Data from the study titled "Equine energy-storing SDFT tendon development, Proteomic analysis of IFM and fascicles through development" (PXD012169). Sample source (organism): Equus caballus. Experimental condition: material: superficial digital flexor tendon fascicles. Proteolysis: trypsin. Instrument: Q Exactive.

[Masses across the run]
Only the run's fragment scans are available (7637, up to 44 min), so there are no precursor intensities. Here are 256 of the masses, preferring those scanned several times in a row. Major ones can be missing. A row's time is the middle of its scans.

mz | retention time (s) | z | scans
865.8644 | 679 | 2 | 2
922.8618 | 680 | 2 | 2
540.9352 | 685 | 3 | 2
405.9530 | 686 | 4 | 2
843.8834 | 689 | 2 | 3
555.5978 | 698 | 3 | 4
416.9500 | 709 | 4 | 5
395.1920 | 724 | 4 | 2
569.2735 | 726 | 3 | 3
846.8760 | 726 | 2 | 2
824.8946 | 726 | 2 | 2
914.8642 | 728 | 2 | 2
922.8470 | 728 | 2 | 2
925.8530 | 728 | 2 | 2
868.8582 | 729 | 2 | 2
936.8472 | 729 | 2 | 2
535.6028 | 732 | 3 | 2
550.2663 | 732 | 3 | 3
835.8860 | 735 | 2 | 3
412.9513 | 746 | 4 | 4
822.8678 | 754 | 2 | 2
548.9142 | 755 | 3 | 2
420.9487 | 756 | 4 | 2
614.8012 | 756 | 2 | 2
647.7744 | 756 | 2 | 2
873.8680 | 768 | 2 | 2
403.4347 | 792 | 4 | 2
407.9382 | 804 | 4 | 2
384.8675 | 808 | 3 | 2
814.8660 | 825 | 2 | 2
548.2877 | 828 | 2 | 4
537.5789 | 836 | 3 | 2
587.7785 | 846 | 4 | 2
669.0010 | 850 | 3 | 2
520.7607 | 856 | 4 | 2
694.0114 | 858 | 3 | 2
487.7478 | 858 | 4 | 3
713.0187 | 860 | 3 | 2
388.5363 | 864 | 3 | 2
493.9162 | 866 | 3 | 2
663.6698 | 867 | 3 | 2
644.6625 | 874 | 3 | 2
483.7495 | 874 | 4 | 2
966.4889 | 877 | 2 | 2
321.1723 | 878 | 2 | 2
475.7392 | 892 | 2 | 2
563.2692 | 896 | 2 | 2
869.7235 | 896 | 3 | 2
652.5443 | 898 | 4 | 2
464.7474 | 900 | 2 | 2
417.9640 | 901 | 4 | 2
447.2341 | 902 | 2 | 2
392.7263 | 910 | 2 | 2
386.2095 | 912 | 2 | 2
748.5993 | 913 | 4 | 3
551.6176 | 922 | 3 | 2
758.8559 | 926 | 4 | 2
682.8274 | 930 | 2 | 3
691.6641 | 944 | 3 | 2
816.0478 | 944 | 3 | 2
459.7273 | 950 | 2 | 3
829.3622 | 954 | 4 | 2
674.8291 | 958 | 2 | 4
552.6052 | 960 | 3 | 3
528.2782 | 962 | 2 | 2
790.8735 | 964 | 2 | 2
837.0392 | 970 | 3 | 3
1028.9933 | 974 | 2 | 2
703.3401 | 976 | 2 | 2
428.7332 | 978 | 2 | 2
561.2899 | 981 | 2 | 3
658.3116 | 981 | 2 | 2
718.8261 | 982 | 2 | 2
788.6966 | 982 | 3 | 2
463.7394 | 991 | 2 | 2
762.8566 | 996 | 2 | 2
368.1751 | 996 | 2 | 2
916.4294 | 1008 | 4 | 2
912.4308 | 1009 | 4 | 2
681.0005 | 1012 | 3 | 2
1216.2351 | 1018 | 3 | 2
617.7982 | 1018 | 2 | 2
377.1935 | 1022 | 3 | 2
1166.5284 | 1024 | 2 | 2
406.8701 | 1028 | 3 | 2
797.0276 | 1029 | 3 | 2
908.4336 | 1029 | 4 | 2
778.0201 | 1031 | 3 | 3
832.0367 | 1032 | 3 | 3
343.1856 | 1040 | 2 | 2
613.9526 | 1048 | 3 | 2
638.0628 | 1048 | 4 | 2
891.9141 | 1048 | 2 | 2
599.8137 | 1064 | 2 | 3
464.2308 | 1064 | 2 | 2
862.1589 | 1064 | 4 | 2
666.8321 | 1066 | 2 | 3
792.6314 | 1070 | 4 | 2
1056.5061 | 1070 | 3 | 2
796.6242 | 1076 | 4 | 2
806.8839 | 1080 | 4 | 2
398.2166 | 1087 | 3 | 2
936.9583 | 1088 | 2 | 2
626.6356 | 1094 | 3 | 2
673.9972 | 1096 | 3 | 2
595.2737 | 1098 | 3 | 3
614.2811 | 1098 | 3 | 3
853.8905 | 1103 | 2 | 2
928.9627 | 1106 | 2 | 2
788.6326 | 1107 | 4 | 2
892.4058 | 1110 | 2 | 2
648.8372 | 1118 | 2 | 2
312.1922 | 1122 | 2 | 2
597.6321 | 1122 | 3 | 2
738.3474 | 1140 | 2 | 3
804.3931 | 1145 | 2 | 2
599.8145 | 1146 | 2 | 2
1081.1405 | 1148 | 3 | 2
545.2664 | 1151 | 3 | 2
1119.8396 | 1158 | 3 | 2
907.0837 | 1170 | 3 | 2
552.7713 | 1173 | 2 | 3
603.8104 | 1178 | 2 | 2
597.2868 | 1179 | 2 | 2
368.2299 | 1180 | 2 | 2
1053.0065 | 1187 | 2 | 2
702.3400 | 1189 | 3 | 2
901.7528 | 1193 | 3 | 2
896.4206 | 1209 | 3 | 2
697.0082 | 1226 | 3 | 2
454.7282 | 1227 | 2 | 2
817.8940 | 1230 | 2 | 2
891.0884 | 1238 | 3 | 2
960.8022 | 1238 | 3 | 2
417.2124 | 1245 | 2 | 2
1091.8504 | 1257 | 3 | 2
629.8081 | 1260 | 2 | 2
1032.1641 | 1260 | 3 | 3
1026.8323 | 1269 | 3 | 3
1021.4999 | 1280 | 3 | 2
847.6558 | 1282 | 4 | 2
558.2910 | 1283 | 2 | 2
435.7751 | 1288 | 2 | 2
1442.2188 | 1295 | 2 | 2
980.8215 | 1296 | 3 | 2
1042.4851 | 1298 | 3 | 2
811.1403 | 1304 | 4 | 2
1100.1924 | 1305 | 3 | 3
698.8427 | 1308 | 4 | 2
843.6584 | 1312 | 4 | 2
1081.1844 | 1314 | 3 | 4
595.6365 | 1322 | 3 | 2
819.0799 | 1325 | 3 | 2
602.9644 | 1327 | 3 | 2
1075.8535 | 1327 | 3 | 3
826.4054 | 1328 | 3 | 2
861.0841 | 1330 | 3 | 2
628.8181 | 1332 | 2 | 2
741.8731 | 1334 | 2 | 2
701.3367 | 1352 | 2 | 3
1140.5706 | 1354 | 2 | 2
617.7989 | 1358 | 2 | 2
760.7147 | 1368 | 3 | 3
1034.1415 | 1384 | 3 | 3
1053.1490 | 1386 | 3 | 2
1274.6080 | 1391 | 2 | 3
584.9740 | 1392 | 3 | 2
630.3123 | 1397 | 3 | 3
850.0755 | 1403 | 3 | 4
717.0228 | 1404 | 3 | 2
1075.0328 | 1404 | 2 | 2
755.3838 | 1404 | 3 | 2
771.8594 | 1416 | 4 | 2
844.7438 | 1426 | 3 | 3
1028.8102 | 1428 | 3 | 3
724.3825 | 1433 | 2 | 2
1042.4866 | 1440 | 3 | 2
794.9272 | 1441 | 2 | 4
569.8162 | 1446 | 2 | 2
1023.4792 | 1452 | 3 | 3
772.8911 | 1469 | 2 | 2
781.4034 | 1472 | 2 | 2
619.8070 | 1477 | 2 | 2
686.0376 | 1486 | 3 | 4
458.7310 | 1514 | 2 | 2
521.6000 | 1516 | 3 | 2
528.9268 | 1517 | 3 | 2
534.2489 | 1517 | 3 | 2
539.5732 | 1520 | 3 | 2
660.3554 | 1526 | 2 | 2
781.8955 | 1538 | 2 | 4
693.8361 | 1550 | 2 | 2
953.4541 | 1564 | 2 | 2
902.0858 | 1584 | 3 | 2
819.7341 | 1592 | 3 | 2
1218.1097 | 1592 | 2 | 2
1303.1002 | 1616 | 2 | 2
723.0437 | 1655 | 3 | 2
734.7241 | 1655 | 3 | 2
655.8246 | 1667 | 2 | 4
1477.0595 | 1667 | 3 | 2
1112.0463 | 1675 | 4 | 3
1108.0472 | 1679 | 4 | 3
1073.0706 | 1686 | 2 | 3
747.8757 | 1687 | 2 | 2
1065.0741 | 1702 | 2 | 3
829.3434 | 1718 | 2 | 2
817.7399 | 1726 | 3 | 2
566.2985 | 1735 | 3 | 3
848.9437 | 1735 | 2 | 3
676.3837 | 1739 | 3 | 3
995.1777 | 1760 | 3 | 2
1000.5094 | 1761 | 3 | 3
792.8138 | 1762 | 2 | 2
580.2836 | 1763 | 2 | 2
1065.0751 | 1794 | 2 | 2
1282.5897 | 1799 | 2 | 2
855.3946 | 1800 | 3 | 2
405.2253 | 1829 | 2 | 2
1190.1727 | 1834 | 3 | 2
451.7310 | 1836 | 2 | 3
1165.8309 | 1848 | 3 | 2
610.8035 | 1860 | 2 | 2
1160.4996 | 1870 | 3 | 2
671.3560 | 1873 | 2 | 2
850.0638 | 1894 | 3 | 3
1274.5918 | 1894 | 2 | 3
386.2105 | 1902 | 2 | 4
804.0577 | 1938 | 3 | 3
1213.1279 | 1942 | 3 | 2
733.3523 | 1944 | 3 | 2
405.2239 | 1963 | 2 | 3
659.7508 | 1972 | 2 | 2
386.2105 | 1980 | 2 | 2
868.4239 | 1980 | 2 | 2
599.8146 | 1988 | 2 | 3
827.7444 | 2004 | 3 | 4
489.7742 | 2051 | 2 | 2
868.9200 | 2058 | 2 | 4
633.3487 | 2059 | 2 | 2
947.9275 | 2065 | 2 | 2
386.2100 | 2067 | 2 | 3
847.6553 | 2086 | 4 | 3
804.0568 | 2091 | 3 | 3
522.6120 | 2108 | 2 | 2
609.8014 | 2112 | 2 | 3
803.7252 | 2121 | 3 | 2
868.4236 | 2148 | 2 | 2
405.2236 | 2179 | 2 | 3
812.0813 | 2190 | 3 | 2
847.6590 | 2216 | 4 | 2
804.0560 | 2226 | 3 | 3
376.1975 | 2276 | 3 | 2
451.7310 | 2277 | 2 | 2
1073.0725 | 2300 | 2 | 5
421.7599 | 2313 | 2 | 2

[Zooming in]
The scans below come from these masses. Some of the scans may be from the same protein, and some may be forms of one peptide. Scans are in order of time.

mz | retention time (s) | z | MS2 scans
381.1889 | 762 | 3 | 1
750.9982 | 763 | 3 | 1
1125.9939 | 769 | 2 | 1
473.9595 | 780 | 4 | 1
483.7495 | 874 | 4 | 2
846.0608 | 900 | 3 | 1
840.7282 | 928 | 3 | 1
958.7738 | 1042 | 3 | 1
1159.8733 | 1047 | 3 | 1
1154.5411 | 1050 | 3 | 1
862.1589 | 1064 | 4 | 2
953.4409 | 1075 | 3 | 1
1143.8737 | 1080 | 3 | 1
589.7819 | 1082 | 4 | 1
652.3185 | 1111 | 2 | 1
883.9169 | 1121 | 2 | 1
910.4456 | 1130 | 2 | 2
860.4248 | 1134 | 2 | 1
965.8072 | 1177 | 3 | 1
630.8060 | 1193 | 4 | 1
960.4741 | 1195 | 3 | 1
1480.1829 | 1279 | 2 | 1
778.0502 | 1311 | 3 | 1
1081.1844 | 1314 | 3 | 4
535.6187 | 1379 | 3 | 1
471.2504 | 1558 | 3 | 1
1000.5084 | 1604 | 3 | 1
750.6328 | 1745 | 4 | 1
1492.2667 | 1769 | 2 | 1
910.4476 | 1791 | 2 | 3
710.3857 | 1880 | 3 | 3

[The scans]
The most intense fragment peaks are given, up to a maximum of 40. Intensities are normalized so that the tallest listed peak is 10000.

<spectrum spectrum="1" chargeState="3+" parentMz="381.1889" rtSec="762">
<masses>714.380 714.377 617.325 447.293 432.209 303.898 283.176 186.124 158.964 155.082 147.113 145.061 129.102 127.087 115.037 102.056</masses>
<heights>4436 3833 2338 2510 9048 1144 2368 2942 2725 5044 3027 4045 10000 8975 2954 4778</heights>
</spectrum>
Proposed sequence: GPSGEPGKP(+15.99)GDK (tentative, 40%)
Ions assigned: 129.10 (y_1-H2O), 432.21 (y_4), 127.09 (a_2), 155.08 (b_2), 102.06 (immonium E), 145.06 (internal SG), 714.38 (y_7), 147.11 (y_1), 186.12 (internal GK), 283.18 (internal PGK), 617.33 (y_6)

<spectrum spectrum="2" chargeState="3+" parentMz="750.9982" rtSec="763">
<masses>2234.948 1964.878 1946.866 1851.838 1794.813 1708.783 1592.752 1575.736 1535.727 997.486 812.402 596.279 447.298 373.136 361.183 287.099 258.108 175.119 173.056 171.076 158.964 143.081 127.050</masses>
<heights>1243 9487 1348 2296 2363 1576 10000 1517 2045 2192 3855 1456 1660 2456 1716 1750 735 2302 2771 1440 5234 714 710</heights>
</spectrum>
Proposed sequence: DGNP(+15.99)GSDGPP(+15.99)GRDGQP(+15.99)GH(+15.99)KGER (doubtful, 35%)
Ions assigned: 1592.75 (y_15), 1964.88 (y_19), 812.40 (y_7), 173.06 (b_2), 373.14 (internal P(+15.99)GSD), 1794.81 (y_17), 175.12 (y_1), 1851.84 (y_18), 997.49 (y_9), 1535.73 (y_14), 287.10 (b_3), 361.18 (y_3), 1575.74 (y_15-NH3), 596.28 (internal PP(+15.99)GRDG), 171.08 (internal P(+15.99)G), 1946.87 (y_19-H2O), 258.11 (internal P(+15.99)GS), 143.08 (internal P(+15.99)G-CO)

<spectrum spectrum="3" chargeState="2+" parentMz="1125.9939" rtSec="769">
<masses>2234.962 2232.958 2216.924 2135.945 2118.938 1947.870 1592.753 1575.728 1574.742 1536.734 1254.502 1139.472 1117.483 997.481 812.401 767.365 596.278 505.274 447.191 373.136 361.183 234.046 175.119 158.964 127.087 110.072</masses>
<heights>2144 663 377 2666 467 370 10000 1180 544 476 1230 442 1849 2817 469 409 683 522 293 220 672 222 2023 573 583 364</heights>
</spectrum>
Proposed sequence: DGNP(+15.99)GSDGPP(+15.99)GRDGQP(+15.99)GH(+15.99)KGER (doubtful, 35%)
Ions assigned: 1592.75 (y_15), 997.48 (y_9), 2135.95 (y_21), 175.12 (y_1), 1117.48 (p-NH3++), 1254.50 (b_13), 1575.73 (y_15-NH3), 596.28 (internal PP(+15.99)GRDG), 361.18 (y_3), 1574.74 (y_15-H2O), 812.40 (y_7), 1139.47 (b_12), 1947.87 (y_19-NH3), 110.07 (immonium H), 373.14 (internal P(+15.99)GSD)

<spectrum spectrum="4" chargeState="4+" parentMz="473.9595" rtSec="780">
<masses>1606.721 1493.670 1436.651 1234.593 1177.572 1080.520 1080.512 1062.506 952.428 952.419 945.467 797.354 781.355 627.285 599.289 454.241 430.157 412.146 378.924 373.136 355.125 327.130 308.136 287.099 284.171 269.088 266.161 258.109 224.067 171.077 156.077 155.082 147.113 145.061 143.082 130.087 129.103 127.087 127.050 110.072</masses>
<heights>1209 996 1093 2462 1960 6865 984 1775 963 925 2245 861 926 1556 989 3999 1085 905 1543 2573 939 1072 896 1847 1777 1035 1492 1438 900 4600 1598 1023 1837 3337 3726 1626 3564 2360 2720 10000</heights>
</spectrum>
Proposed sequence: DGNP(+15.99)GSDGPP(+15.99)GRDGQP(+15.99)GHK (leaning, 75%)
Ions assigned: 110.07 (immonium H), 1080.52 (y_10), 171.08 (internal P(+15.99)G), 454.24 (y_4), 143.08 (internal P(+15.99)G-CO), 129.10 (y_1-H2O), 145.06 (a_2), 373.14 (internal P(+15.99)GSD), 1234.59 (y_12), 127.09 (internal GP-CO), 1177.57 (y_11), 287.10 (b_3), 147.11 (y_1), 284.17 (y_2), 1062.51 (y_10-H2O), 130.09 (y_1-NH3), 627.29 (internal P(+15.99)GRDGQ), 266.16 (y_2-H2O), 258.11 (internal P(+15.99)GS), 1606.72 (y_16), 1436.65 (y_14), 430.16 (internal P(+15.99)GSDG), 269.09 (b_3-H2O), 155.08 (internal GP), 1493.67 (y_15), 308.14 (internal P(+15.99)GH)

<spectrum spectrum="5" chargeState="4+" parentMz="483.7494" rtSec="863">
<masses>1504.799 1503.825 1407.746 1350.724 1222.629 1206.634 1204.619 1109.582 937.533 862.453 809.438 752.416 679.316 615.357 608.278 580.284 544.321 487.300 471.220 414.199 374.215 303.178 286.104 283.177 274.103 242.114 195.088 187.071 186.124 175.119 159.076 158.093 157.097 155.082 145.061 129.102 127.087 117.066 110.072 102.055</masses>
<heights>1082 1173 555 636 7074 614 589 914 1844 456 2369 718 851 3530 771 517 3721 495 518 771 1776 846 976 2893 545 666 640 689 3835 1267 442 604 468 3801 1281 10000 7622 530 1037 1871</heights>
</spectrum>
Proposed sequence: GPSGEPGKP(+15.99)GDKGHAGLAGAR (tentative, 60%); alternatively GPSGEP(+15.99)GKPGDKGHAGLAGAR (doubtful, 10%)
The peaks do not settle the modification site.
Ions assigned under the best match: 127.09 (a_2), 1222.63 (y_13), 186.12 (internal GK), 155.08 (b_2), 544.32 (y_6), 615.36 (y_7), 283.18 (internal PGK), 809.44 (y_9), 102.06 (immonium E), 937.53 (y_10), 374.22 (y_4), 145.06 (internal SG), 175.12 (y_1), 1504.80 (y_16), 110.07 (immonium H), 286.10 (internal P(+15.99)GD), 1109.58 (y_12), 303.18 (y_3), 414.20 (internal KP(+15.99)GD), 608.28 (internal P(+15.99)GDKGH), 752.42 (y_8), 187.07 (internal GE), 242.11 (b_3), 195.09 (internal GH), 1350.72 (y_14), 158.09 (y_1-NH3), 1204.62 (y_13-H2O), 1407.75 (y_15), 274.10 (internal SGE), 117.07 (internal SG-CO), 471.22 (internal P(+15.99)GDKG), 487.30 (y_5), 159.08 (internal GE-CO)

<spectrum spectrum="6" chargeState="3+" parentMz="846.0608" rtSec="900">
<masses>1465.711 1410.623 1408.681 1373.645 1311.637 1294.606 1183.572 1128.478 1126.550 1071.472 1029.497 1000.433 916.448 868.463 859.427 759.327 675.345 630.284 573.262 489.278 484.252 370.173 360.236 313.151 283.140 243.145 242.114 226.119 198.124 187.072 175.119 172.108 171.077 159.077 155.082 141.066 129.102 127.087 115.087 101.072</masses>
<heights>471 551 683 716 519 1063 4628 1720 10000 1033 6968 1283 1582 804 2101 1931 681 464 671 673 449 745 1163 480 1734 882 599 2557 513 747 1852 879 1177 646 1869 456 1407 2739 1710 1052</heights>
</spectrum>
Proposed sequence: GESGNKGEP(+15.99)GAAGPQGPP(+15.99)GPSGEEGKR (leaning, 70%)
Ions assigned: 1126.55 (y_11), 1029.50 (y_10), 1183.57 (y_12), 127.09 (internal GP-CO), 226.12 (internal PQ), 859.43 (y_8), 759.33 (b_8), 155.08 (internal GP), 175.12 (y_1), 283.14 (internal GPQ), 916.45 (y_9), 1000.43 (b_11), 171.08 (internal P(+15.99)G), 360.24 (y_3), 1294.61 (y_13-NH3), 101.07 (immonium Q), 1071.47 (b_12), 243.15 (internal NK), 172.11 (y_3-NH3++), 187.07 (b_2), 370.17 (internal P(+15.99)GAAG), 1408.68 (y_14), 675.35 (y_6), 489.28 (y_4), 573.26 (b_6), 159.08 (a_2), 242.11 (internal P(+15.99)GA), 1410.62 (b_16), 1311.64 (y_13), 198.12 (internal PQ-CO), 313.15 (internal P(+15.99)GAA), 1465.71 (y_15), 630.28 (b_7)

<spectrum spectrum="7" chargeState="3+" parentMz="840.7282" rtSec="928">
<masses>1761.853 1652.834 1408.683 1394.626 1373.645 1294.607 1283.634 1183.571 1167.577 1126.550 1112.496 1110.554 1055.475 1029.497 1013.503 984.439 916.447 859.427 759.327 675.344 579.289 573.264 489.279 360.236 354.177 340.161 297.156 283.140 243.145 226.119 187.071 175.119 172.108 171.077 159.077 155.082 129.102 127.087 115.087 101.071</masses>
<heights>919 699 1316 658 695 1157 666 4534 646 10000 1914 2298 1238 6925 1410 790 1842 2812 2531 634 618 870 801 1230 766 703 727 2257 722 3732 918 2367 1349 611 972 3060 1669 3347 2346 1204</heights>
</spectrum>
Proposed sequence: GESGNKGEPGAAGPQGPP(+15.99)GPSGEEGKR (fairly confident, 85%); alternatively GESGNKGEPGAAGPQGP(+15.99)PGPSGEEGKR (doubtful, 5%)
The peaks do not settle the modification site.
Ions assigned under the best match: 1126.55 (y_11), 1029.50 (y_10), 1183.57 (y_12), 226.12 (internal PQ), 127.09 (internal PG-CO), 155.08 (internal PG), 859.43 (y_8), 759.33 (b_8), 175.12 (y_1), 283.14 (internal GPQ), 1112.50 (b_13), 916.45 (y_9), 172.11 (y_3-NH3++), 1408.68 (y_14), 1055.48 (b_12), 360.24 (y_3), 101.07 (immonium Q), 1294.61 (y_13-NH3), 159.08 (a_2), 1761.85 (y_19), 187.07 (b_2), 573.26 (b_6), 489.28 (y_4), 984.44 (b_11), 354.18 (internal AGPQ), 297.16 (internal PGAA), 243.15 (internal NK), 340.16 (internal GPQG), 1394.63 (b_16), 675.34 (y_6), 171.08 (internal P(+15.99)G)

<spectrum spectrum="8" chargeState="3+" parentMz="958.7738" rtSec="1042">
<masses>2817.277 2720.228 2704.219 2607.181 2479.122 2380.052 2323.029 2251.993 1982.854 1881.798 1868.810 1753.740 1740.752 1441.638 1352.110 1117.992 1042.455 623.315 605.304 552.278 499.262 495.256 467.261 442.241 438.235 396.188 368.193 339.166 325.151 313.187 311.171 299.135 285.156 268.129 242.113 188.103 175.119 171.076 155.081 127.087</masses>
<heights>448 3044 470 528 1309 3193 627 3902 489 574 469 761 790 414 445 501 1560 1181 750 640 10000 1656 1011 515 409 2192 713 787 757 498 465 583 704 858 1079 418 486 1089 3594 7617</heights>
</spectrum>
Proposed sequence: GPP(+15.99)GAVGAP(+15.99)GVNGAP(+15.99)GEAGRDGNP(+15.99)GSDGPP(+15.99)GR (leaning, 65%)
Ions assigned: 499.26 (y_5), 127.09 (a_2), 2251.99 (y_24), 155.08 (b_2), 2380.05 (y_26), 2720.23 (y_30), 396.19 (b_5), 495.26 (b_6), 1042.46 (y_11), 2479.12 (y_27), 623.32 (b_8), 171.08 (internal P(+15.99)G), 242.11 (internal P(+15.99)GA), 467.26 (a_6), 268.13 (b_3), 1740.75 (y_18), 339.17 (internal PP(+15.99)GA), 325.15 (b_4), 605.30 (b_8-H2O), 368.19 (a_5), 285.16 (internal GAVG), 552.28 (b_7), 2323.03 (y_25), 299.14 (y_6-NH3++), 2607.18 (y_29), 442.24 (y_4), 1117.99 (y_24-NH3++), 1982.85 (y_21), 175.12 (y_1), 1868.81 (y_20), 2817.28 (y_31), 1352.11 (y_30-NH3++), 1441.64 (y_15), 438.24 (internal PP(+15.99)GAV)

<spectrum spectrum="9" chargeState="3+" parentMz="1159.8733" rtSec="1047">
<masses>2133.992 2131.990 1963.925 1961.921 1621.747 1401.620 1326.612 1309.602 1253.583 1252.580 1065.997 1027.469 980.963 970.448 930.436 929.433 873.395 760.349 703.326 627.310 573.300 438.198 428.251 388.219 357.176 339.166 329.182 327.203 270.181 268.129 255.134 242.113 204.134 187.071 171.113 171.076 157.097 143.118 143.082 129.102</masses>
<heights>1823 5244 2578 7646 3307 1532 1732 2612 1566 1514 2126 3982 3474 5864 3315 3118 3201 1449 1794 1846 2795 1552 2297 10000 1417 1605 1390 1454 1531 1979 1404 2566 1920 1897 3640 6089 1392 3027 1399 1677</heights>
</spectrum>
Proposed sequence: unidentified

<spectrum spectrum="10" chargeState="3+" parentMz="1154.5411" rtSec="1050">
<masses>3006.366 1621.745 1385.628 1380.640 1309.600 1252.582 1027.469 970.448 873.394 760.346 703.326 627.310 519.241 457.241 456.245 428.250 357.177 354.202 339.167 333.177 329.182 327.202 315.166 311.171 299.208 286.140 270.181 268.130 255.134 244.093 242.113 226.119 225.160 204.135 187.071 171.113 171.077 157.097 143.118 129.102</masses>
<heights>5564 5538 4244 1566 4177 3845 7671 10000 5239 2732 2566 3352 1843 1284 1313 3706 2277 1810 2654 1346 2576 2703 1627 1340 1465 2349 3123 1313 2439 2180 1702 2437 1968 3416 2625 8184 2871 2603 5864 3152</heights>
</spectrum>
Proposed sequence: no peptide assigned

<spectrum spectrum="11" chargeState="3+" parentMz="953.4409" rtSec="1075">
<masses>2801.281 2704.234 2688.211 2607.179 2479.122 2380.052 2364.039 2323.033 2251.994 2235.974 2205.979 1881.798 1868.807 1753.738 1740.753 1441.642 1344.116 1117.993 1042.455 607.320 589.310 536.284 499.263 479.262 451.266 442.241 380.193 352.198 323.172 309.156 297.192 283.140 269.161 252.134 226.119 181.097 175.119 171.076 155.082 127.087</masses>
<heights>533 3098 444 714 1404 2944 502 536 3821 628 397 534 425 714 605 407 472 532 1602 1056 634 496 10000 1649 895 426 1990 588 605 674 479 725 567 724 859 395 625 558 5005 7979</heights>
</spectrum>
Proposed sequence: GPPGAVGAP(+15.99)GVNGAP(+15.99)GEAGRDGNP(+15.99)GSDGPP(+15.99)GR (doubtful, 35%)
Ions assigned: 499.26 (y_5), 127.09 (a_2), 155.08 (b_2), 2251.99 (y_24), 2704.23 (y_30), 2380.05 (y_26), 380.19 (b_5), 479.26 (b_6), 1042.46 (y_11), 2479.12 (y_27), 607.32 (b_8), 451.27 (a_6), 226.12 (internal PGA), 252.13 (b_3), 2607.18 (y_29), 309.16 (b_4), 589.31 (b_8-H2O), 175.12 (y_1), 1740.75 (y_18), 323.17 (internal PPGA), 352.20 (a_5), 171.08 (internal P(+15.99)G), 2323.03 (y_25), 2801.28 (y_31), 1117.99 (y_24-NH3++), 536.28 (b_7), 1344.12 (y_30-NH3++), 442.24 (y_4), 1868.81 (y_20), 1441.64 (y_15)

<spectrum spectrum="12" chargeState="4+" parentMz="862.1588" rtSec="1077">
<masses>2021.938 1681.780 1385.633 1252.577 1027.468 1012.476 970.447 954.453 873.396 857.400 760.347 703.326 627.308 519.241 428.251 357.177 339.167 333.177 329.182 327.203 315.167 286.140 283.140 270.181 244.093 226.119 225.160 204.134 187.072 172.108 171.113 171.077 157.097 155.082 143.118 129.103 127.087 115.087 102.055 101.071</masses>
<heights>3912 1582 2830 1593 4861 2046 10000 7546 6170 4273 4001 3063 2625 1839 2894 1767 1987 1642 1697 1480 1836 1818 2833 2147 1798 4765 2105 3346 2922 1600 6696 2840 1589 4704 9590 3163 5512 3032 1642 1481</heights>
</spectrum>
Proposed sequence: GLVGEP(+15.99)GPAGSKGESGNKGEP(+15.99)GAAGPQGPP(+15.99)GPSGEEGK (doubtful, 30%)
Ions assigned: 970.45 (y_10), 143.12 (a_2), 171.11 (b_2), 873.40 (y_9), 127.09 (internal GP-CO), 1027.47 (y_11), 226.12 (internal PQ), 155.08 (internal GP), 760.35 (y_8), 204.13 (y_2), 129.10 (y_1-H2O), 703.33 (y_7), 187.07 (internal GE), 171.08 (internal P(+15.99)G), 283.14 (internal GPQ), 270.18 (b_3), 339.17 (internal P(+15.99)GPA), 519.24 (y_5), 315.17 (y_3-H2O), 286.14 (internal VGE), 102.06 (immonium E), 333.18 (y_3), 1252.58 (y_13), 157.10 (internal VG), 101.07 (immonium Q), 327.20 (b_4)

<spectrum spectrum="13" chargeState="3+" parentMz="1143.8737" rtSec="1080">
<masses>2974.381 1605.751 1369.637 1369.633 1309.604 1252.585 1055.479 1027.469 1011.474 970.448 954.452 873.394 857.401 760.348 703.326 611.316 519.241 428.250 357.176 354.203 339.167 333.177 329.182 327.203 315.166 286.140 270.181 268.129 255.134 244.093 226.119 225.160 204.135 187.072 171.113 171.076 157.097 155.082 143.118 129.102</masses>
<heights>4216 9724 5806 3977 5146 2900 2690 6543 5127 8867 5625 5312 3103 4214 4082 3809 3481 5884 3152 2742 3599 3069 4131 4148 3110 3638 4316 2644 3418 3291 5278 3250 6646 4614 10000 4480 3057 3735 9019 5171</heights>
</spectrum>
Proposed sequence: unknown

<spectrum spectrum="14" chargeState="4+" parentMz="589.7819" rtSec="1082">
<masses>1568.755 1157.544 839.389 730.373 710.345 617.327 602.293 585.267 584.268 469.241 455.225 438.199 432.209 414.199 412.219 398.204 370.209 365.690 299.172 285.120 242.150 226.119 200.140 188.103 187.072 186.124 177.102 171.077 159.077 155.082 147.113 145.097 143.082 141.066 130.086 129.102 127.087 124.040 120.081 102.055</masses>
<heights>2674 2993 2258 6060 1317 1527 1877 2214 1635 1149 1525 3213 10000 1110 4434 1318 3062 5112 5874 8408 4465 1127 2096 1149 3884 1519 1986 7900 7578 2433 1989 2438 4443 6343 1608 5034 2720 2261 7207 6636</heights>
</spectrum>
Proposed sequence: GEP(+15.99)GNIGFP(+15.99)GP(+15.99)KGPSGEP(+15.99)GKP(+15.99)GDK (doubtful, 35%)
Ions assigned: 432.21 (y_4), 285.12 (internal P(+15.99)GN), 159.08 (a_2), 120.08 (immonium F), 102.06 (immonium E), 730.37 (y_7), 299.17 (internal GP(+15.99)K), 365.69 (y_7++), 129.10 (y_1-H2O), 412.22 (internal P(+15.99)GP(+15.99)K), 187.07 (b_2), 370.21 (internal KGPS), 1157.54 (y_12), 1568.76 (y_16), 147.11 (y_1), 602.29 (internal P(+15.99)GNIGF), 584.27 (b_6), 130.09 (y_1-NH3), 617.33 (y_6), 455.23 (internal P(+15.99)GNIG), 398.20 (internal P(+15.99)GNI), 469.24 (internal P(+15.99)GP(+15.99)KG), 414.20 (y_4-H2O)

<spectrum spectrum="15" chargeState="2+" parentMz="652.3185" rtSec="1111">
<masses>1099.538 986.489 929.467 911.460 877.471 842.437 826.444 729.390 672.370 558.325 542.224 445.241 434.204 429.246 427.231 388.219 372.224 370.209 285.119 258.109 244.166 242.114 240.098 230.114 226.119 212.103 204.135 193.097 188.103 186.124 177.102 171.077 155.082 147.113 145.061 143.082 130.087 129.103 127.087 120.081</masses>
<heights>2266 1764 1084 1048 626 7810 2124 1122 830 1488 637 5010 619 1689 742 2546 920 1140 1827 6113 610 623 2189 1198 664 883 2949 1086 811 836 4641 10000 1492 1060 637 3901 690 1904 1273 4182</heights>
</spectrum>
Proposed sequence: GFP(+15.99)GSP(+15.99)GNIGP(+15.99)AGK (leaning, 75%)
Ions assigned: 171.08 (internal P(+15.99)G), 842.44 (y_9), 258.11 (internal P(+15.99)GS), 445.24 (y_5), 177.10 (a_2), 120.08 (immonium F), 143.08 (internal P(+15.99)G-CO), 204.14 (y_2), 388.22 (y_4), 1099.54 (y_12), 240.10 (internal P(+15.99)GS-H2O), 129.10 (y_1-H2O), 285.12 (internal P(+15.99)GN), 986.49 (y_11), 558.33 (y_6), 370.21 (y_4-H2O), 729.39 (y_8), 929.47 (y_10), 147.11 (y_1), 911.46 (y_10-H2O), 186.12 (y_2-H2O), 672.37 (y_7), 130.09 (y_1-NH3), 542.22 (internal P(+15.99)GSP(+15.99)GN), 145.06 (internal GS), 242.11 (internal GP(+15.99)A)

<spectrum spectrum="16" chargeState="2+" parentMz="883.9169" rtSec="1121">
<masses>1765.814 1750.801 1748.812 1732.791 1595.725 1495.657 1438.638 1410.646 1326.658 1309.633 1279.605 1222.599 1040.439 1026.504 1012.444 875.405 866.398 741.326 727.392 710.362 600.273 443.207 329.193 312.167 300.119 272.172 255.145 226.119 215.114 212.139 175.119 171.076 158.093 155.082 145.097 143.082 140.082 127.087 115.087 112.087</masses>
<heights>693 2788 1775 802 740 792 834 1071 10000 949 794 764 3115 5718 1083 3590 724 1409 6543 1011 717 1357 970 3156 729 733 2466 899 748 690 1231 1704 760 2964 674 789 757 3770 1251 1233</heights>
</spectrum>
Proposed sequence: GPNGDSGRP(+15.99)GEPGLMGPR (fairly confident, 90%)
Ions assigned: 1326.66 (y_13), 727.39 (y_7), 1026.50 (y_10), 127.09 (a_2), 875.41 (p-NH3++), 312.17 (y_3-NH3), 1040.44 (b_11), 155.08 (b_2), 255.15 (y_2-NH3), 171.08 (internal P(+15.99)G), 741.33 (b_8), 443.21 (y_4-NH3), 112.09 (immonium R-NH3), 175.12 (y_1), 1012.44 (a_11), 1410.65 (a_15), 710.36 (y_7-NH3), 329.19 (y_3), 1309.63 (y_13-NH3), 1438.64 (b_15), 1495.66 (b_16), 143.08 (internal P(+15.99)G-CO), 1222.60 (y_12-NH3), 158.09 (y_1-NH3), 1595.73 (y_16-NH3), 272.17 (y_2), 300.12 (internal P(+15.99)GE)

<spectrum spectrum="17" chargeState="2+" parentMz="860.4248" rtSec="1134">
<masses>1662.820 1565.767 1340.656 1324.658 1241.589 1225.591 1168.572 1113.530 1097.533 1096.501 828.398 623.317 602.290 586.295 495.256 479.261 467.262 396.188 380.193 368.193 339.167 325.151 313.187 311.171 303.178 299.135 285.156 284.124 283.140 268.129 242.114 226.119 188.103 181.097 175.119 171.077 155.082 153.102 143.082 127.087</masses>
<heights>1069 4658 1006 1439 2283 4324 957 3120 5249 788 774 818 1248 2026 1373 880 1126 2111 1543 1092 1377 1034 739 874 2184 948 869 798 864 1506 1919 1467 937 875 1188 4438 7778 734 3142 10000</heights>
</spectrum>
Proposed sequence: GPP(+15.99)GAVGAP(+15.99)GVNGAPGEAGR (leaning, 70%)
Ions assigned: 127.09 (a_2), 155.08 (b_2), 1097.53 (y_12), 1565.77 (y_18), 171.08 (internal P(+15.99)G), 1225.59 (y_14), 143.08 (internal P(+15.99)G-CO), 303.18 (y_3), 396.19 (b_5), 586.30 (y_6), 242.11 (internal P(+15.99)GA), 268.13 (b_3), 226.12 (internal GAP), 1324.66 (y_15), 339.17 (internal PP(+15.99)GA), 495.26 (b_6), 175.12 (y_1), 467.26 (a_6), 368.19 (a_5), 1662.82 (y_19), 325.15 (b_4), 1168.57 (y_13), 299.14 (internal GAP(+15.99)G), 285.16 (internal GAVG), 283.14 (internal GAPG), 623.32 (b_8), 284.12 (internal PGE), 828.40 (y_9)

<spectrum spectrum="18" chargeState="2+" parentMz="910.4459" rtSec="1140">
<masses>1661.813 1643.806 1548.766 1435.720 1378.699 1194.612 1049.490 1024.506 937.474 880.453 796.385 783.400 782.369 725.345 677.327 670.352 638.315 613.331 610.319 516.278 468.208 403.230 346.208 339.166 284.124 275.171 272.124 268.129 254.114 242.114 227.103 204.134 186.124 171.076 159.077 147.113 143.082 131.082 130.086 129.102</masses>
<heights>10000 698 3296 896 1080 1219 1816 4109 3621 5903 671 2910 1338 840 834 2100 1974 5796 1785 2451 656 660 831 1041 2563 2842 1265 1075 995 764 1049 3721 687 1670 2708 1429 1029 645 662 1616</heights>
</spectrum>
Proposed sequence: TGP(+15.99)P(+15.99)GPSGISGPP(+15.99)GPP(+15.99)GAAGK (fairly confident, 90%)
Ions assigned: 1661.81 (y_19), 880.45 (y_10), 613.33 (y_7), 1024.51 (y_12), 204.13 (y_2), 937.47 (y_11), 1548.77 (y_18), 783.40 (y_9), 275.17 (y_3), 159.08 (b_2), 284.12 (internal GP(+15.99)P(+15.99)), 516.28 (y_6), 670.35 (y_8), 171.08 (internal GP(+15.99)), 129.10 (y_1-H2O), 147.11 (y_1), 272.12 (b_3), 1194.61 (y_14), 1378.70 (y_16), 268.13 (internal P(+15.99)GP), 227.10 (internal P(+15.99)P(+15.99)), 339.17 (internal PP(+15.99)GA), 143.08 (internal AA), 254.11 (b_3-H2O), 1435.72 (y_17), 346.21 (y_4), 242.11 (internal GPS), 1643.81 (y_19-H2O), 186.12 (y_2-H2O), 796.39 (b_9), 130.09 (y_1-NH3), 403.23 (y_5), 468.21 (internal P(+15.99)P(+15.99)GPS), 131.08 (a_2)

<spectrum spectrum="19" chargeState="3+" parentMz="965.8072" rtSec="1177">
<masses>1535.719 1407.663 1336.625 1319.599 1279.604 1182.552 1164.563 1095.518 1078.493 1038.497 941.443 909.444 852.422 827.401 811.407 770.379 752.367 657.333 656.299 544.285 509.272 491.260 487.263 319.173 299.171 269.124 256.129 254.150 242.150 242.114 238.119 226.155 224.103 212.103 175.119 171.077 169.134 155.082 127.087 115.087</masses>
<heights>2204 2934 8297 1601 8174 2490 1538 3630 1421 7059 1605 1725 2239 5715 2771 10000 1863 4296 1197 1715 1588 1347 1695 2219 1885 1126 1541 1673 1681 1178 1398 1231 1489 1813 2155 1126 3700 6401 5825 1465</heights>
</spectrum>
Proposed sequence: GP(+15.99)KGENGPVGPTGPVGAAGPSGPNGP(+15.99)P(+15.99)GPAGSR (leaning, 70%)
Ions assigned: 770.38 (y_8), 1336.63 (y_15), 1279.60 (y_14), 1038.50 (y_11), 155.08 (internal GP), 127.09 (internal GP-CO), 827.40 (y_9), 657.33 (y_7), 1095.52 (y_12), 1407.66 (y_16), 1182.55 (y_13), 852.42 (b_9), 319.17 (y_3), 1535.72 (y_18), 175.12 (y_1), 299.17 (b_3), 752.37 (y_8-H2O), 212.10 (internal PN), 909.44 (b_10), 544.29 (y_6), 487.26 (y_5), 242.15 (internal P(+15.99)K), 254.15 (internal GPV), 941.44 (y_10), 1319.60 (y_15-NH3), 509.27 (internal PVGPTG), 256.13 (internal GPT), 1164.56 (b_13), 224.10 (internal GPS-H2O), 1078.49 (y_12-NH3), 238.12 (internal GPT-H2O), 656.30 (b_7), 242.11 (internal GPS), 171.08 (b_2), 269.12 (internal NGP)

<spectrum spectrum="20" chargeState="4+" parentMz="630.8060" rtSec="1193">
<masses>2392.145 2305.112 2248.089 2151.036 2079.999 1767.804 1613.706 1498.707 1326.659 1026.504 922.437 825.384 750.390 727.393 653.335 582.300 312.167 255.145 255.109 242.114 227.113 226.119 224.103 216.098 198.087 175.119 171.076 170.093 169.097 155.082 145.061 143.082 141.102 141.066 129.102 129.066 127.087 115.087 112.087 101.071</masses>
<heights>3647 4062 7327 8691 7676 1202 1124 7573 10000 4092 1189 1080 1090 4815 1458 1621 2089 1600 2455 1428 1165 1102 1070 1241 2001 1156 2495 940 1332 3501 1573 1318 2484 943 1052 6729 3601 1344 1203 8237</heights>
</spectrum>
Against scan 16, this peptide measures about 753.38 Da heavier. The peaks in common include that scan's y_1, y_7, y_10 and y_13.
Proposed sequence: GASGPAGVRGPN(+0.98)GDSGRP(+15.99)GEPGLMGPR (fairly confident, 90%)
Ions assigned: 1326.66 (y_13), 2151.04 (y_22), 101.07 (a_2), 2080.00 (y_21), 1498.71 (y_15), 2248.09 (y_23), 129.07 (b_2), 727.39 (y_7), 1026.50 (y_10), 2305.11 (y_24), 2392.15 (y_25), 127.09 (internal GP-CO), 155.08 (internal GP), 171.08 (internal P(+15.99)G), 141.10 (internal PA-CO), 255.11 (b_4-H2O), 312.17 (y_3-NH3), 198.09 (b_3-H2O), 255.15 (y_2-NH3), 145.06 (internal SG), 242.11 (internal SGP), 169.10 (internal PA), 143.08 (internal P(+15.99)G-CO), 216.10 (b_3), 112.09 (immonium R-NH3), 1767.80 (y_18), 175.12 (y_1), 226.12 (internal GPA), 224.10 (internal SGP-H2O)

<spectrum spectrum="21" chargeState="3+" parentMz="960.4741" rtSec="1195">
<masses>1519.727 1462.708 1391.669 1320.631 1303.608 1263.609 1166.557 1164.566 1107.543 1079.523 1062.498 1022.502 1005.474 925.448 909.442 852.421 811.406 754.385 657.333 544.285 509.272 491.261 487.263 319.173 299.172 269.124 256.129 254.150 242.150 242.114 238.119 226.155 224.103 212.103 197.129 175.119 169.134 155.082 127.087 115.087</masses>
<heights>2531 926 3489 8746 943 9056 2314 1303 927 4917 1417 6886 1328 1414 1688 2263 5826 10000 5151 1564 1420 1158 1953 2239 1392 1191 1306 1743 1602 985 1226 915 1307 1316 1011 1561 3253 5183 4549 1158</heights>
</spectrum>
Proposed sequence: GP(+15.99)KGENGPVGPTGPVGAAGPSGPNGPP(+15.99)GPAGSR (tentative, 40%); alternatively GPKGENGP(+15.99)VGPTGPVGAAGPSGPNGPP(+15.99)GPAGSR (doubtful, 20%)
The peaks do not settle the modification site.
Ions assigned under the best match: 754.39 (y_8), 1263.61 (y_14), 1320.63 (y_15), 1022.50 (y_11), 811.41 (y_9), 155.08 (internal GP), 657.33 (y_7), 1079.52 (y_12), 127.09 (internal GP-CO), 1391.67 (y_16), 169.13 (internal PV-CO), 1519.73 (y_18), 1166.56 (y_13), 852.42 (b_9), 319.17 (y_3), 487.26 (y_5), 254.15 (internal GPV), 909.44 (b_10), 242.15 (internal P(+15.99)K), 544.29 (y_6), 175.12 (y_1), 509.27 (internal PVGPTG), 1062.50 (y_12-NH3), 925.45 (y_10), 299.17 (b_3), 1005.47 (y_11-NH3), 212.10 (internal PN), 224.10 (internal GPS-H2O), 256.13 (internal GPT), 1164.57 (b_13), 238.12 (internal GPT-H2O), 269.12 (internal NGP), 197.13 (internal PV), 242.11 (internal GPS), 1303.61 (y_15-NH3), 1107.54 (b_12), 1462.71 (y_17)

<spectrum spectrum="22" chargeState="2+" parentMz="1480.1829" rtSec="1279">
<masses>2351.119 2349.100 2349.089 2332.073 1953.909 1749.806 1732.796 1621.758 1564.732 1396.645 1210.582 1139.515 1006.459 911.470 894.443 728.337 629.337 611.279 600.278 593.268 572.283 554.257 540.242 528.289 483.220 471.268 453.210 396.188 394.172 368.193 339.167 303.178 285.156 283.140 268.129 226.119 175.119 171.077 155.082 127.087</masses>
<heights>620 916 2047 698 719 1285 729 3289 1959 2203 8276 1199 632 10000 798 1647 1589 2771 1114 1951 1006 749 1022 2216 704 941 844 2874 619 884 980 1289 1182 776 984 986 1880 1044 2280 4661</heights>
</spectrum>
Proposed sequence: GPP(+15.99)GASGAP(+15.99)GPQGFQGPAGEP(+15.99)GEPGQTGPAGAR (leaning, 65%)
Ions assigned: 911.47 (y_10), 1210.58 (y_13), 127.09 (a_2), 1621.76 (y_18), 396.19 (b_5), 611.28 (b_8), 155.08 (b_2), 528.29 (y_6), 1396.65 (y_15), 2349.09 (y_25), 1564.73 (y_17), 593.27 (b_8-H2O), 175.12 (y_1), 629.34 (y_7), 303.18 (y_3), 600.28 (internal P(+15.99)GPQGF), 171.08 (internal P(+15.99)G), 540.24 (b_7), 226.12 (internal PQ), 268.13 (b_3), 339.17 (internal PP(+15.99)GA), 471.27 (y_5), 368.19 (a_5), 453.21 (internal P(+15.99)GPQG), 894.44 (y_10-NH3), 283.14 (internal GPQ), 1732.80 (y_19-NH3), 1953.91 (y_21), 483.22 (b_6), 2332.07 (y_25-NH3), 1006.46 (b_12)

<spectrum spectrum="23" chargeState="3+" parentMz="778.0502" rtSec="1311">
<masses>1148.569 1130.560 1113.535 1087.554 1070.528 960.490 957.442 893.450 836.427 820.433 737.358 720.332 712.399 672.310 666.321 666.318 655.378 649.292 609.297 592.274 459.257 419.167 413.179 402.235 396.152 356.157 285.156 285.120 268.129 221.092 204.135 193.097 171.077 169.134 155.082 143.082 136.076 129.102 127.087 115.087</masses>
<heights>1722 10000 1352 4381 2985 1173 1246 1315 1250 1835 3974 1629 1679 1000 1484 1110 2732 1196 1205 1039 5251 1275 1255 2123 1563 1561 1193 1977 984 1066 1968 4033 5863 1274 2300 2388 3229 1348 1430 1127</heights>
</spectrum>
Proposed sequence: none found

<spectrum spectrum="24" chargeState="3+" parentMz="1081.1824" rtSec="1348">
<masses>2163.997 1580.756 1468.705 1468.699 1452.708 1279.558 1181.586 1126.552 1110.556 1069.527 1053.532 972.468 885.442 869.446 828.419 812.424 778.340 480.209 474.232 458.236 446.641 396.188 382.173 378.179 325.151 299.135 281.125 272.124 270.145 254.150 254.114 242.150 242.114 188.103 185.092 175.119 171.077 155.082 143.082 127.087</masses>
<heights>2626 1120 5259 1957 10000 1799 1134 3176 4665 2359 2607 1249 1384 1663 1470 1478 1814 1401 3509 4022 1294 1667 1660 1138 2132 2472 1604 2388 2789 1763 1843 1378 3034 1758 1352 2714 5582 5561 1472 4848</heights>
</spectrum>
Proposed sequence: GPSGPP(+15.99)GP(+15.99)DGNKGEP(+15.99)GVLGAP(+15.99)GTAGPSGPSGLPGER (doubtful, 35%)
Ions assigned: 1452.71 (y_16), 171.08 (internal P(+15.99)G), 155.08 (b_2), 127.09 (a_2), 1110.56 (y_12), 458.24 (y_4), 242.11 (b_3), 270.15 (internal P(+15.99)GV), 175.12 (y_1), 1053.53 (y_11), 299.14 (b_4), 272.12 (internal P(+15.99)GT), 325.15 (internal GPP(+15.99)G), 254.11 (internal P(+15.99)GT-H2O), 1279.56 (b_14), 396.19 (b_5), 869.45 (y_9), 281.13 (b_4-H2O), 812.42 (y_8), 143.08 (internal P(+15.99)G-CO), 242.15 (internal LGA), 185.09 (internal PS), 378.18 (b_5-H2O), 1181.59 (y_13), 1580.76 (y_18)

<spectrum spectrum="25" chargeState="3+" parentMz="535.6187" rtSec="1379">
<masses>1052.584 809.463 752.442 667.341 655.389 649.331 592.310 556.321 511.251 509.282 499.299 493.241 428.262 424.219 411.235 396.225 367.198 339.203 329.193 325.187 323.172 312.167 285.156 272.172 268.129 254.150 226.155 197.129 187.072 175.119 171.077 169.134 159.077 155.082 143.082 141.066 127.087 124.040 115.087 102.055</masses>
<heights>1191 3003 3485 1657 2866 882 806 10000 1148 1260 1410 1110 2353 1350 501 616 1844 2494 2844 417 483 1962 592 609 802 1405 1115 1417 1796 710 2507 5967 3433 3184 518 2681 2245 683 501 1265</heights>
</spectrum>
Proposed sequence: GEP(+15.99)GPVGSVGPVGAVGPR (leaning, 65%)
Ions assigned: 556.32 (y_6), 169.13 (internal PV-CO), 752.44 (y_8), 159.08 (a_2), 155.08 (internal GP), 809.46 (y_9), 655.39 (y_7), 329.19 (y_3), 171.08 (internal P(+15.99)G), 428.26 (y_4), 127.09 (internal GP-CO), 312.17 (y_3-NH3), 367.20 (internal P(+15.99)GPV), 187.07 (b_2), 197.13 (internal PV), 499.30 (y_5), 254.15 (internal GPV), 424.22 (internal P(+15.99)GPVG), 102.06 (immonium E), 1052.58 (y_12), 511.25 (internal P(+15.99)GPVGS), 268.13 (internal P(+15.99)GP), 175.12 (y_1), 272.17 (y_2), 285.16 (internal GAVG), 143.08 (internal P(+15.99)G-CO), 411.24 (y_4-NH3), 325.19 (internal PVGA)

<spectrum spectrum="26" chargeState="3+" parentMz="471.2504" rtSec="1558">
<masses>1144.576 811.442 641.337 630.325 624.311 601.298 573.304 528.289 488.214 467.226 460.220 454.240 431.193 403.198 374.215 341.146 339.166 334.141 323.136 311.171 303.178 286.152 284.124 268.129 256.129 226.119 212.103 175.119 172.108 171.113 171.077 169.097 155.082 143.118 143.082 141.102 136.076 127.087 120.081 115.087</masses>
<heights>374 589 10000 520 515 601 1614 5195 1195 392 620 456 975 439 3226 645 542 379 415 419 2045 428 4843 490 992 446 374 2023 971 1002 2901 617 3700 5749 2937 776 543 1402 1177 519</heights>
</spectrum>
Proposed sequence: GLPGEFGLP(+15.99)GPAGAR (leaning, 75%)
Ions assigned: 641.34 (y_7), 143.12 (a_2), 528.29 (y_6), 284.12 (internal PGE), 155.08 (internal PG), 374.22 (y_4), 143.08 (internal P(+15.99)G-CO), 171.08 (internal P(+15.99)G), 303.18 (y_3), 175.12 (y_1), 573.30 (a_6), 127.09 (internal PG-CO), 488.21 (internal PGEFG), 120.08 (immonium F), 171.11 (b_2), 431.19 (internal PGEF), 141.10 (internal PA-CO), 169.10 (internal PA), 601.30 (b_6), 811.44 (y_9), 339.17 (internal P(+15.99)GPA), 624.31 (y_7-NH3), 268.13 (internal P(+15.99)GP), 454.24 (y_5-NH3), 226.12 (internal GPA), 286.15 (y_3-NH3), 467.23 (internal P(+15.99)GPAGA), 334.14 (internal GEF), 1144.58 (y_12)

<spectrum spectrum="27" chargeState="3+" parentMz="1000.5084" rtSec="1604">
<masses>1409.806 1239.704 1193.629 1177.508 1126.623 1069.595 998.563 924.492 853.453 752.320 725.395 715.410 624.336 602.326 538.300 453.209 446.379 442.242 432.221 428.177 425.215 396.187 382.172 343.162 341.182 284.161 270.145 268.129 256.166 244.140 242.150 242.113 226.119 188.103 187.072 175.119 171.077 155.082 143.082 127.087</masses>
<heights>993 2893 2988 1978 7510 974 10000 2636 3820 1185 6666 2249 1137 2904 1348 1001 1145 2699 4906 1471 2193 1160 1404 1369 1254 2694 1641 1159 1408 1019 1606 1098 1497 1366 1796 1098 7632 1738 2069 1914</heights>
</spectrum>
Proposed sequence: GPSGEP(+15.99)GTAGPP(+15.99)GTP(+15.99)GPQGLLGAP(+15.99)GILGLP(+15.99)GSR (doubtful, 35%)
Ions assigned: 998.56 (y_10), 171.08 (internal P(+15.99)G), 1126.62 (y_12), 432.22 (y_4), 602.33 (y_6), 1239.70 (y_13), 284.16 (internal P(+15.99)GI), 715.41 (y_7), 143.08 (internal P(+15.99)G-CO), 1177.51 (b_14-H2O), 127.09 (a_2), 187.07 (internal GE), 155.08 (b_2), 242.15 (internal LGA), 226.12 (internal PQ), 428.18 (b_5), 343.16 (internal P(+15.99)GTA), 341.18 (internal GLP(+15.99)G), 752.32 (b_9-H2O), 396.19 (internal P(+15.99)GPQ), 268.13 (internal GPP(+15.99)), 242.11 (b_3), 175.12 (y_1), 244.14 (y_2-H2O), 453.21 (internal P(+15.99)GPQG), 1409.81 (y_15), 1069.60 (y_11)

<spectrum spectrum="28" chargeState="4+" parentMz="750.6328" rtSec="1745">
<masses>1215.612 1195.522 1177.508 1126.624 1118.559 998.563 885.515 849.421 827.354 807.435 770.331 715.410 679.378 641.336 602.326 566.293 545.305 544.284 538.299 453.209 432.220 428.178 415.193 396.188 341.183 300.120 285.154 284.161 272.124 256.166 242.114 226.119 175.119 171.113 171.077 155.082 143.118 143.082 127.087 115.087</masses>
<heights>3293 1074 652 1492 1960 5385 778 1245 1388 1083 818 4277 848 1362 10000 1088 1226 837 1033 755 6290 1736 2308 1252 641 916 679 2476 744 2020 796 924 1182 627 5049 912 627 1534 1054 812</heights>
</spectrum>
Proposed sequence: GPSGEP(+15.99)GTAGPP(+15.99)GTP(+15.99)GPQGLLGAP(+15.99)GILGLP(+15.99)GSR (doubtful, 35%)
Ions assigned: 602.33 (y_6), 432.22 (y_4), 998.56 (y_10), 171.08 (internal P(+15.99)G), 715.41 (y_7), 284.16 (internal P(+15.99)GI), 415.19 (y_4-NH3), 428.18 (b_5), 143.08 (internal P(+15.99)G-CO), 1126.62 (y_12), 827.35 (b_10), 396.19 (internal P(+15.99)GPQ), 545.31 (y_5), 175.12 (y_1), 566.29 (internal P(+15.99)GPQGL), 1195.52 (b_14), 127.09 (a_2), 226.12 (internal PQ), 300.12 (internal GEP(+15.99)), 155.08 (b_2), 770.33 (b_9), 242.11 (b_3), 885.52 (y_9), 453.21 (internal P(+15.99)GPQG), 272.12 (internal P(+15.99)GT), 1177.51 (b_14-H2O), 341.18 (internal GLP(+15.99)G), 143.12 (internal GL-CO), 171.11 (internal GL)

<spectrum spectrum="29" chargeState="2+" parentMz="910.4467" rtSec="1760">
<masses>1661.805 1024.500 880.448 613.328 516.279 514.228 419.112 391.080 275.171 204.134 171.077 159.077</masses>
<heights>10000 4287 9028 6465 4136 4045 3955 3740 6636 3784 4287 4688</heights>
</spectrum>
Proposed sequence: TGP(+15.99)P(+15.99)GPSGISGPP(+15.99)GPP(+15.99)GAAGK (doubtful, 15%); alternatively TGPP(+15.99)GP(+15.99)SGISGPP(+15.99)GPP(+15.99)GAAGK (doubtful, 15%)
The peaks do not settle the modification site.
Ions assigned under the best match: 1661.81 (y_19), 880.45 (y_10), 275.17 (y_3), 613.33 (y_7), 159.08 (b_2), 171.08 (internal GP(+15.99)), 1024.50 (y_12), 516.28 (y_6), 204.13 (y_2)

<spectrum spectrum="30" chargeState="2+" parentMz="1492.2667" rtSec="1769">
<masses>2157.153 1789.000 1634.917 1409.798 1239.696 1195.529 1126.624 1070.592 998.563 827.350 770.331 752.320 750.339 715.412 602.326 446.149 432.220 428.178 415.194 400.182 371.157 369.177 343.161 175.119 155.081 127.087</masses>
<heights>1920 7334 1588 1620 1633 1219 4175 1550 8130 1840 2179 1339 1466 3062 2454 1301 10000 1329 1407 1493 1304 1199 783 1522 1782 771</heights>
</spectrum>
Proposed sequence: GPSGEP(+15.99)GTAGPP(+15.99)GTPGPQGLLGAP(+15.99)GILGLP(+15.99)GSR (doubtful, 35%)
Ions assigned: 432.22 (y_4), 998.56 (y_10), 1789.00 (y_19), 1126.62 (y_12), 715.41 (y_7), 602.33 (y_6), 770.33 (b_9), 2157.15 (y_23), 827.35 (b_10), 155.08 (b_2), 1239.70 (y_13), 1409.80 (y_15), 1634.92 (y_17), 175.12 (y_1), 400.18 (a_5), 415.19 (y_4-NH3), 752.32 (b_9-H2O), 428.18 (b_5), 371.16 (internal PSGE), 1195.53 (b_14), 369.18 (internal PP(+15.99)GT), 343.16 (internal P(+15.99)GTA), 127.09 (a_2)

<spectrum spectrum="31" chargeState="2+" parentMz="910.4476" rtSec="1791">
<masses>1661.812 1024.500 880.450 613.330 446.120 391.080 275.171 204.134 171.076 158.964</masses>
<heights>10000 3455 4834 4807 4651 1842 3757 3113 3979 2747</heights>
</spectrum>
Proposed sequence: TGP(+15.99)P(+15.99)GPSGISGPP(+15.99)GPP(+15.99)GAAGK (doubtful, 15%); alternatively TGPP(+15.99)GP(+15.99)SGISGPP(+15.99)GPP(+15.99)GAAGK (doubtful, 15%)
The peaks do not settle the modification site.
Ions assigned under the best match: 1661.81 (y_19), 880.45 (y_10), 613.33 (y_7), 171.08 (internal GP(+15.99)), 275.17 (y_3), 1024.50 (y_12), 204.13 (y_2)

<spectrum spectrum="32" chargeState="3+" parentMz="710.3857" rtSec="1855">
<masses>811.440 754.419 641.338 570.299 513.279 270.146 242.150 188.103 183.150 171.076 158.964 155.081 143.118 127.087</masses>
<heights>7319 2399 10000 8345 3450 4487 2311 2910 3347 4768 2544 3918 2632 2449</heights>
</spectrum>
Proposed sequence: GLPGVAGSLGEP(+15.99)GPLGIAGPP(+15.99)GAR (doubtful, 20%); alternatively GLP(+15.99)GVAGSLGEPGPLGIAGPP(+15.99)GAR (doubtful, 15%)
The peaks do not settle the modification site.
Ions assigned under the best match: 641.34 (y_7), 570.30 (y_6), 811.44 (y_9), 171.08 (internal P(+15.99)G), 155.08 (internal PG), 513.28 (y_5), 143.12 (a_2), 127.09 (internal PG-CO), 754.42 (y_8), 242.15 (internal GIA)

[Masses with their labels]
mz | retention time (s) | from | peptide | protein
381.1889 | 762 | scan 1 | GPSGEPGKP(+15.99)GDK (only a guess) | COL1A2, if the peptide is right
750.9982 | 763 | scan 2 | DGNP(+15.99)GSDGPP(+15.99)GRDGQP(+15.99)GH(+15.99)KGER (only a guess) | COL1A2, if the peptide is right
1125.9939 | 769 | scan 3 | DGNP(+15.99)GSDGPP(+15.99)GRDGQP(+15.99)GH(+15.99)KGER (only a guess) | COL1A2, if the peptide is right
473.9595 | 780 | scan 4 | DGNP(+15.99)GSDGPP(+15.99)GRDGQP(+15.99)GHK (uncertain) | COL1A2, if the peptide is right
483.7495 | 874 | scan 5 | GPSGEPGKP(+15.99)GDKGHAGLAGAR (uncertain) | COL1A2, if the peptide is right
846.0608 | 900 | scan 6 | GESGNKGEP(+15.99)GAAGPQGPP(+15.99)GPSGEEGKR (uncertain) | COL1A2, if the peptide is right
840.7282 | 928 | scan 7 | GESGNKGEPGAAGPQGPP(+15.99)GPSGEEGKR (site uncertain) | COL1A2
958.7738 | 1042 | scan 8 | GPP(+15.99)GAVGAP(+15.99)GVNGAP(+15.99)GEAGRDGNP(+15.99)GSDGPP(+15.99)GR (uncertain) | COL1A2, if the peptide is right
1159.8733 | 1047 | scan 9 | unknown | -
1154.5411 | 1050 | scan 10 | unknown | -
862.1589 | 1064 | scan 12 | GLVGEP(+15.99)GPAGSKGESGNKGEP(+15.99)GAAGPQGPP(+15.99)GPSGEEGK (only a guess) | COL1A2, if the peptide is right
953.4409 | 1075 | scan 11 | GPPGAVGAP(+15.99)GVNGAP(+15.99)GEAGRDGNP(+15.99)GSDGPP(+15.99)GR (only a guess) | COL1A2, if the peptide is right
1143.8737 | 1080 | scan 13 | unknown | -
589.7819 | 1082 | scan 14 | GEP(+15.99)GNIGFP(+15.99)GP(+15.99)KGPSGEP(+15.99)GKP(+15.99)GDK (only a guess) | COL1A2, if the peptide is right
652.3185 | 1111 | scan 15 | GFP(+15.99)GSP(+15.99)GNIGP(+15.99)AGK (uncertain) | COL1A2, if the peptide is right
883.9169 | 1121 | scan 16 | GPNGDSGRP(+15.99)GEPGLMGPR | COL1A2
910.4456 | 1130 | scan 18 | TGP(+15.99)P(+15.99)GPSGISGPP(+15.99)GPP(+15.99)GAAGK | COL1A2
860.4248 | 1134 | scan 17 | GPP(+15.99)GAVGAP(+15.99)GVNGAPGEAGR (uncertain) | COL1A2, if the peptide is right
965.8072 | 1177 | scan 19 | GP(+15.99)KGENGPVGPTGPVGAAGPSGPNGP(+15.99)P(+15.99)GPAGSR (uncertain) | COL1A2, if the peptide is right
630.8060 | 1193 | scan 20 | GASGPAGVRGPN(+0.98)GDSGRP(+15.99)GEPGLMGPR | COL1A2
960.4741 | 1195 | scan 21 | GP(+15.99)KGENGPVGPTGPVGAAGPSGPNGPP(+15.99)GPAGSR (only a guess) | COL1A2, if the peptide is right
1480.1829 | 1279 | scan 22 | GPP(+15.99)GASGAP(+15.99)GPQGFQGPAGEP(+15.99)GEPGQTGPAGAR (uncertain) | COL1A2, if the peptide is right
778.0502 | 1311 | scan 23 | unknown | -
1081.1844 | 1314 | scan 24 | GPSGPP(+15.99)GP(+15.99)DGNKGEP(+15.99)GVLGAP(+15.99)GTAGPSGPSGLPGER (only a guess) | COL1A2, if the peptide is right
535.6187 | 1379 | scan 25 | GEP(+15.99)GPVGSVGPVGAVGPR (uncertain) | COL1A2, if the peptide is right
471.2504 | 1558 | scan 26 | GLPGEFGLP(+15.99)GPAGAR (uncertain) | COL1A2, if the peptide is right
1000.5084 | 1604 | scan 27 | GPSGEP(+15.99)GTAGPP(+15.99)GTP(+15.99)GPQGLLGAP(+15.99)GILGLP(+15.99)GSR (only a guess) | COL1A2, if the peptide is right
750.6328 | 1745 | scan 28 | GPSGEP(+15.99)GTAGPP(+15.99)GTP(+15.99)GPQGLLGAP(+15.99)GILGLP(+15.99)GSR (only a guess) | COL1A2, if the peptide is right
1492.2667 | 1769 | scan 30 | GPSGEP(+15.99)GTAGPP(+15.99)GTPGPQGLLGAP(+15.99)GILGLP(+15.99)GSR (only a guess) | COL1A2, if the peptide is right
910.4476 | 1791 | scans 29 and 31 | TGP(+15.99)P(+15.99)GPSGISGPP(+15.99)GPP(+15.99)GAAGK (only a guess) | COL1A2, if the peptide is right
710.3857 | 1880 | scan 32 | GLPGVAGSLGEP(+15.99)GPLGIAGPP(+15.99)GAR (only a guess) | COL1A2, if the peptide is right

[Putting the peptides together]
- Scans 7, 16, 18 and 20: 4 peptides of Collagen type I alpha 2 chain (COL1A2, F6RTI8). These scans cover residues 353-379, 422-448 and 793-813 of its 1364 residues. Scans 1, 2, 3, 4, 5, 6, 8, 11, 12, 14, 15, 17, 19, 21, 22, 24, 25, 26, 27, 28, 29, 30, 31 and 32 may belong here too.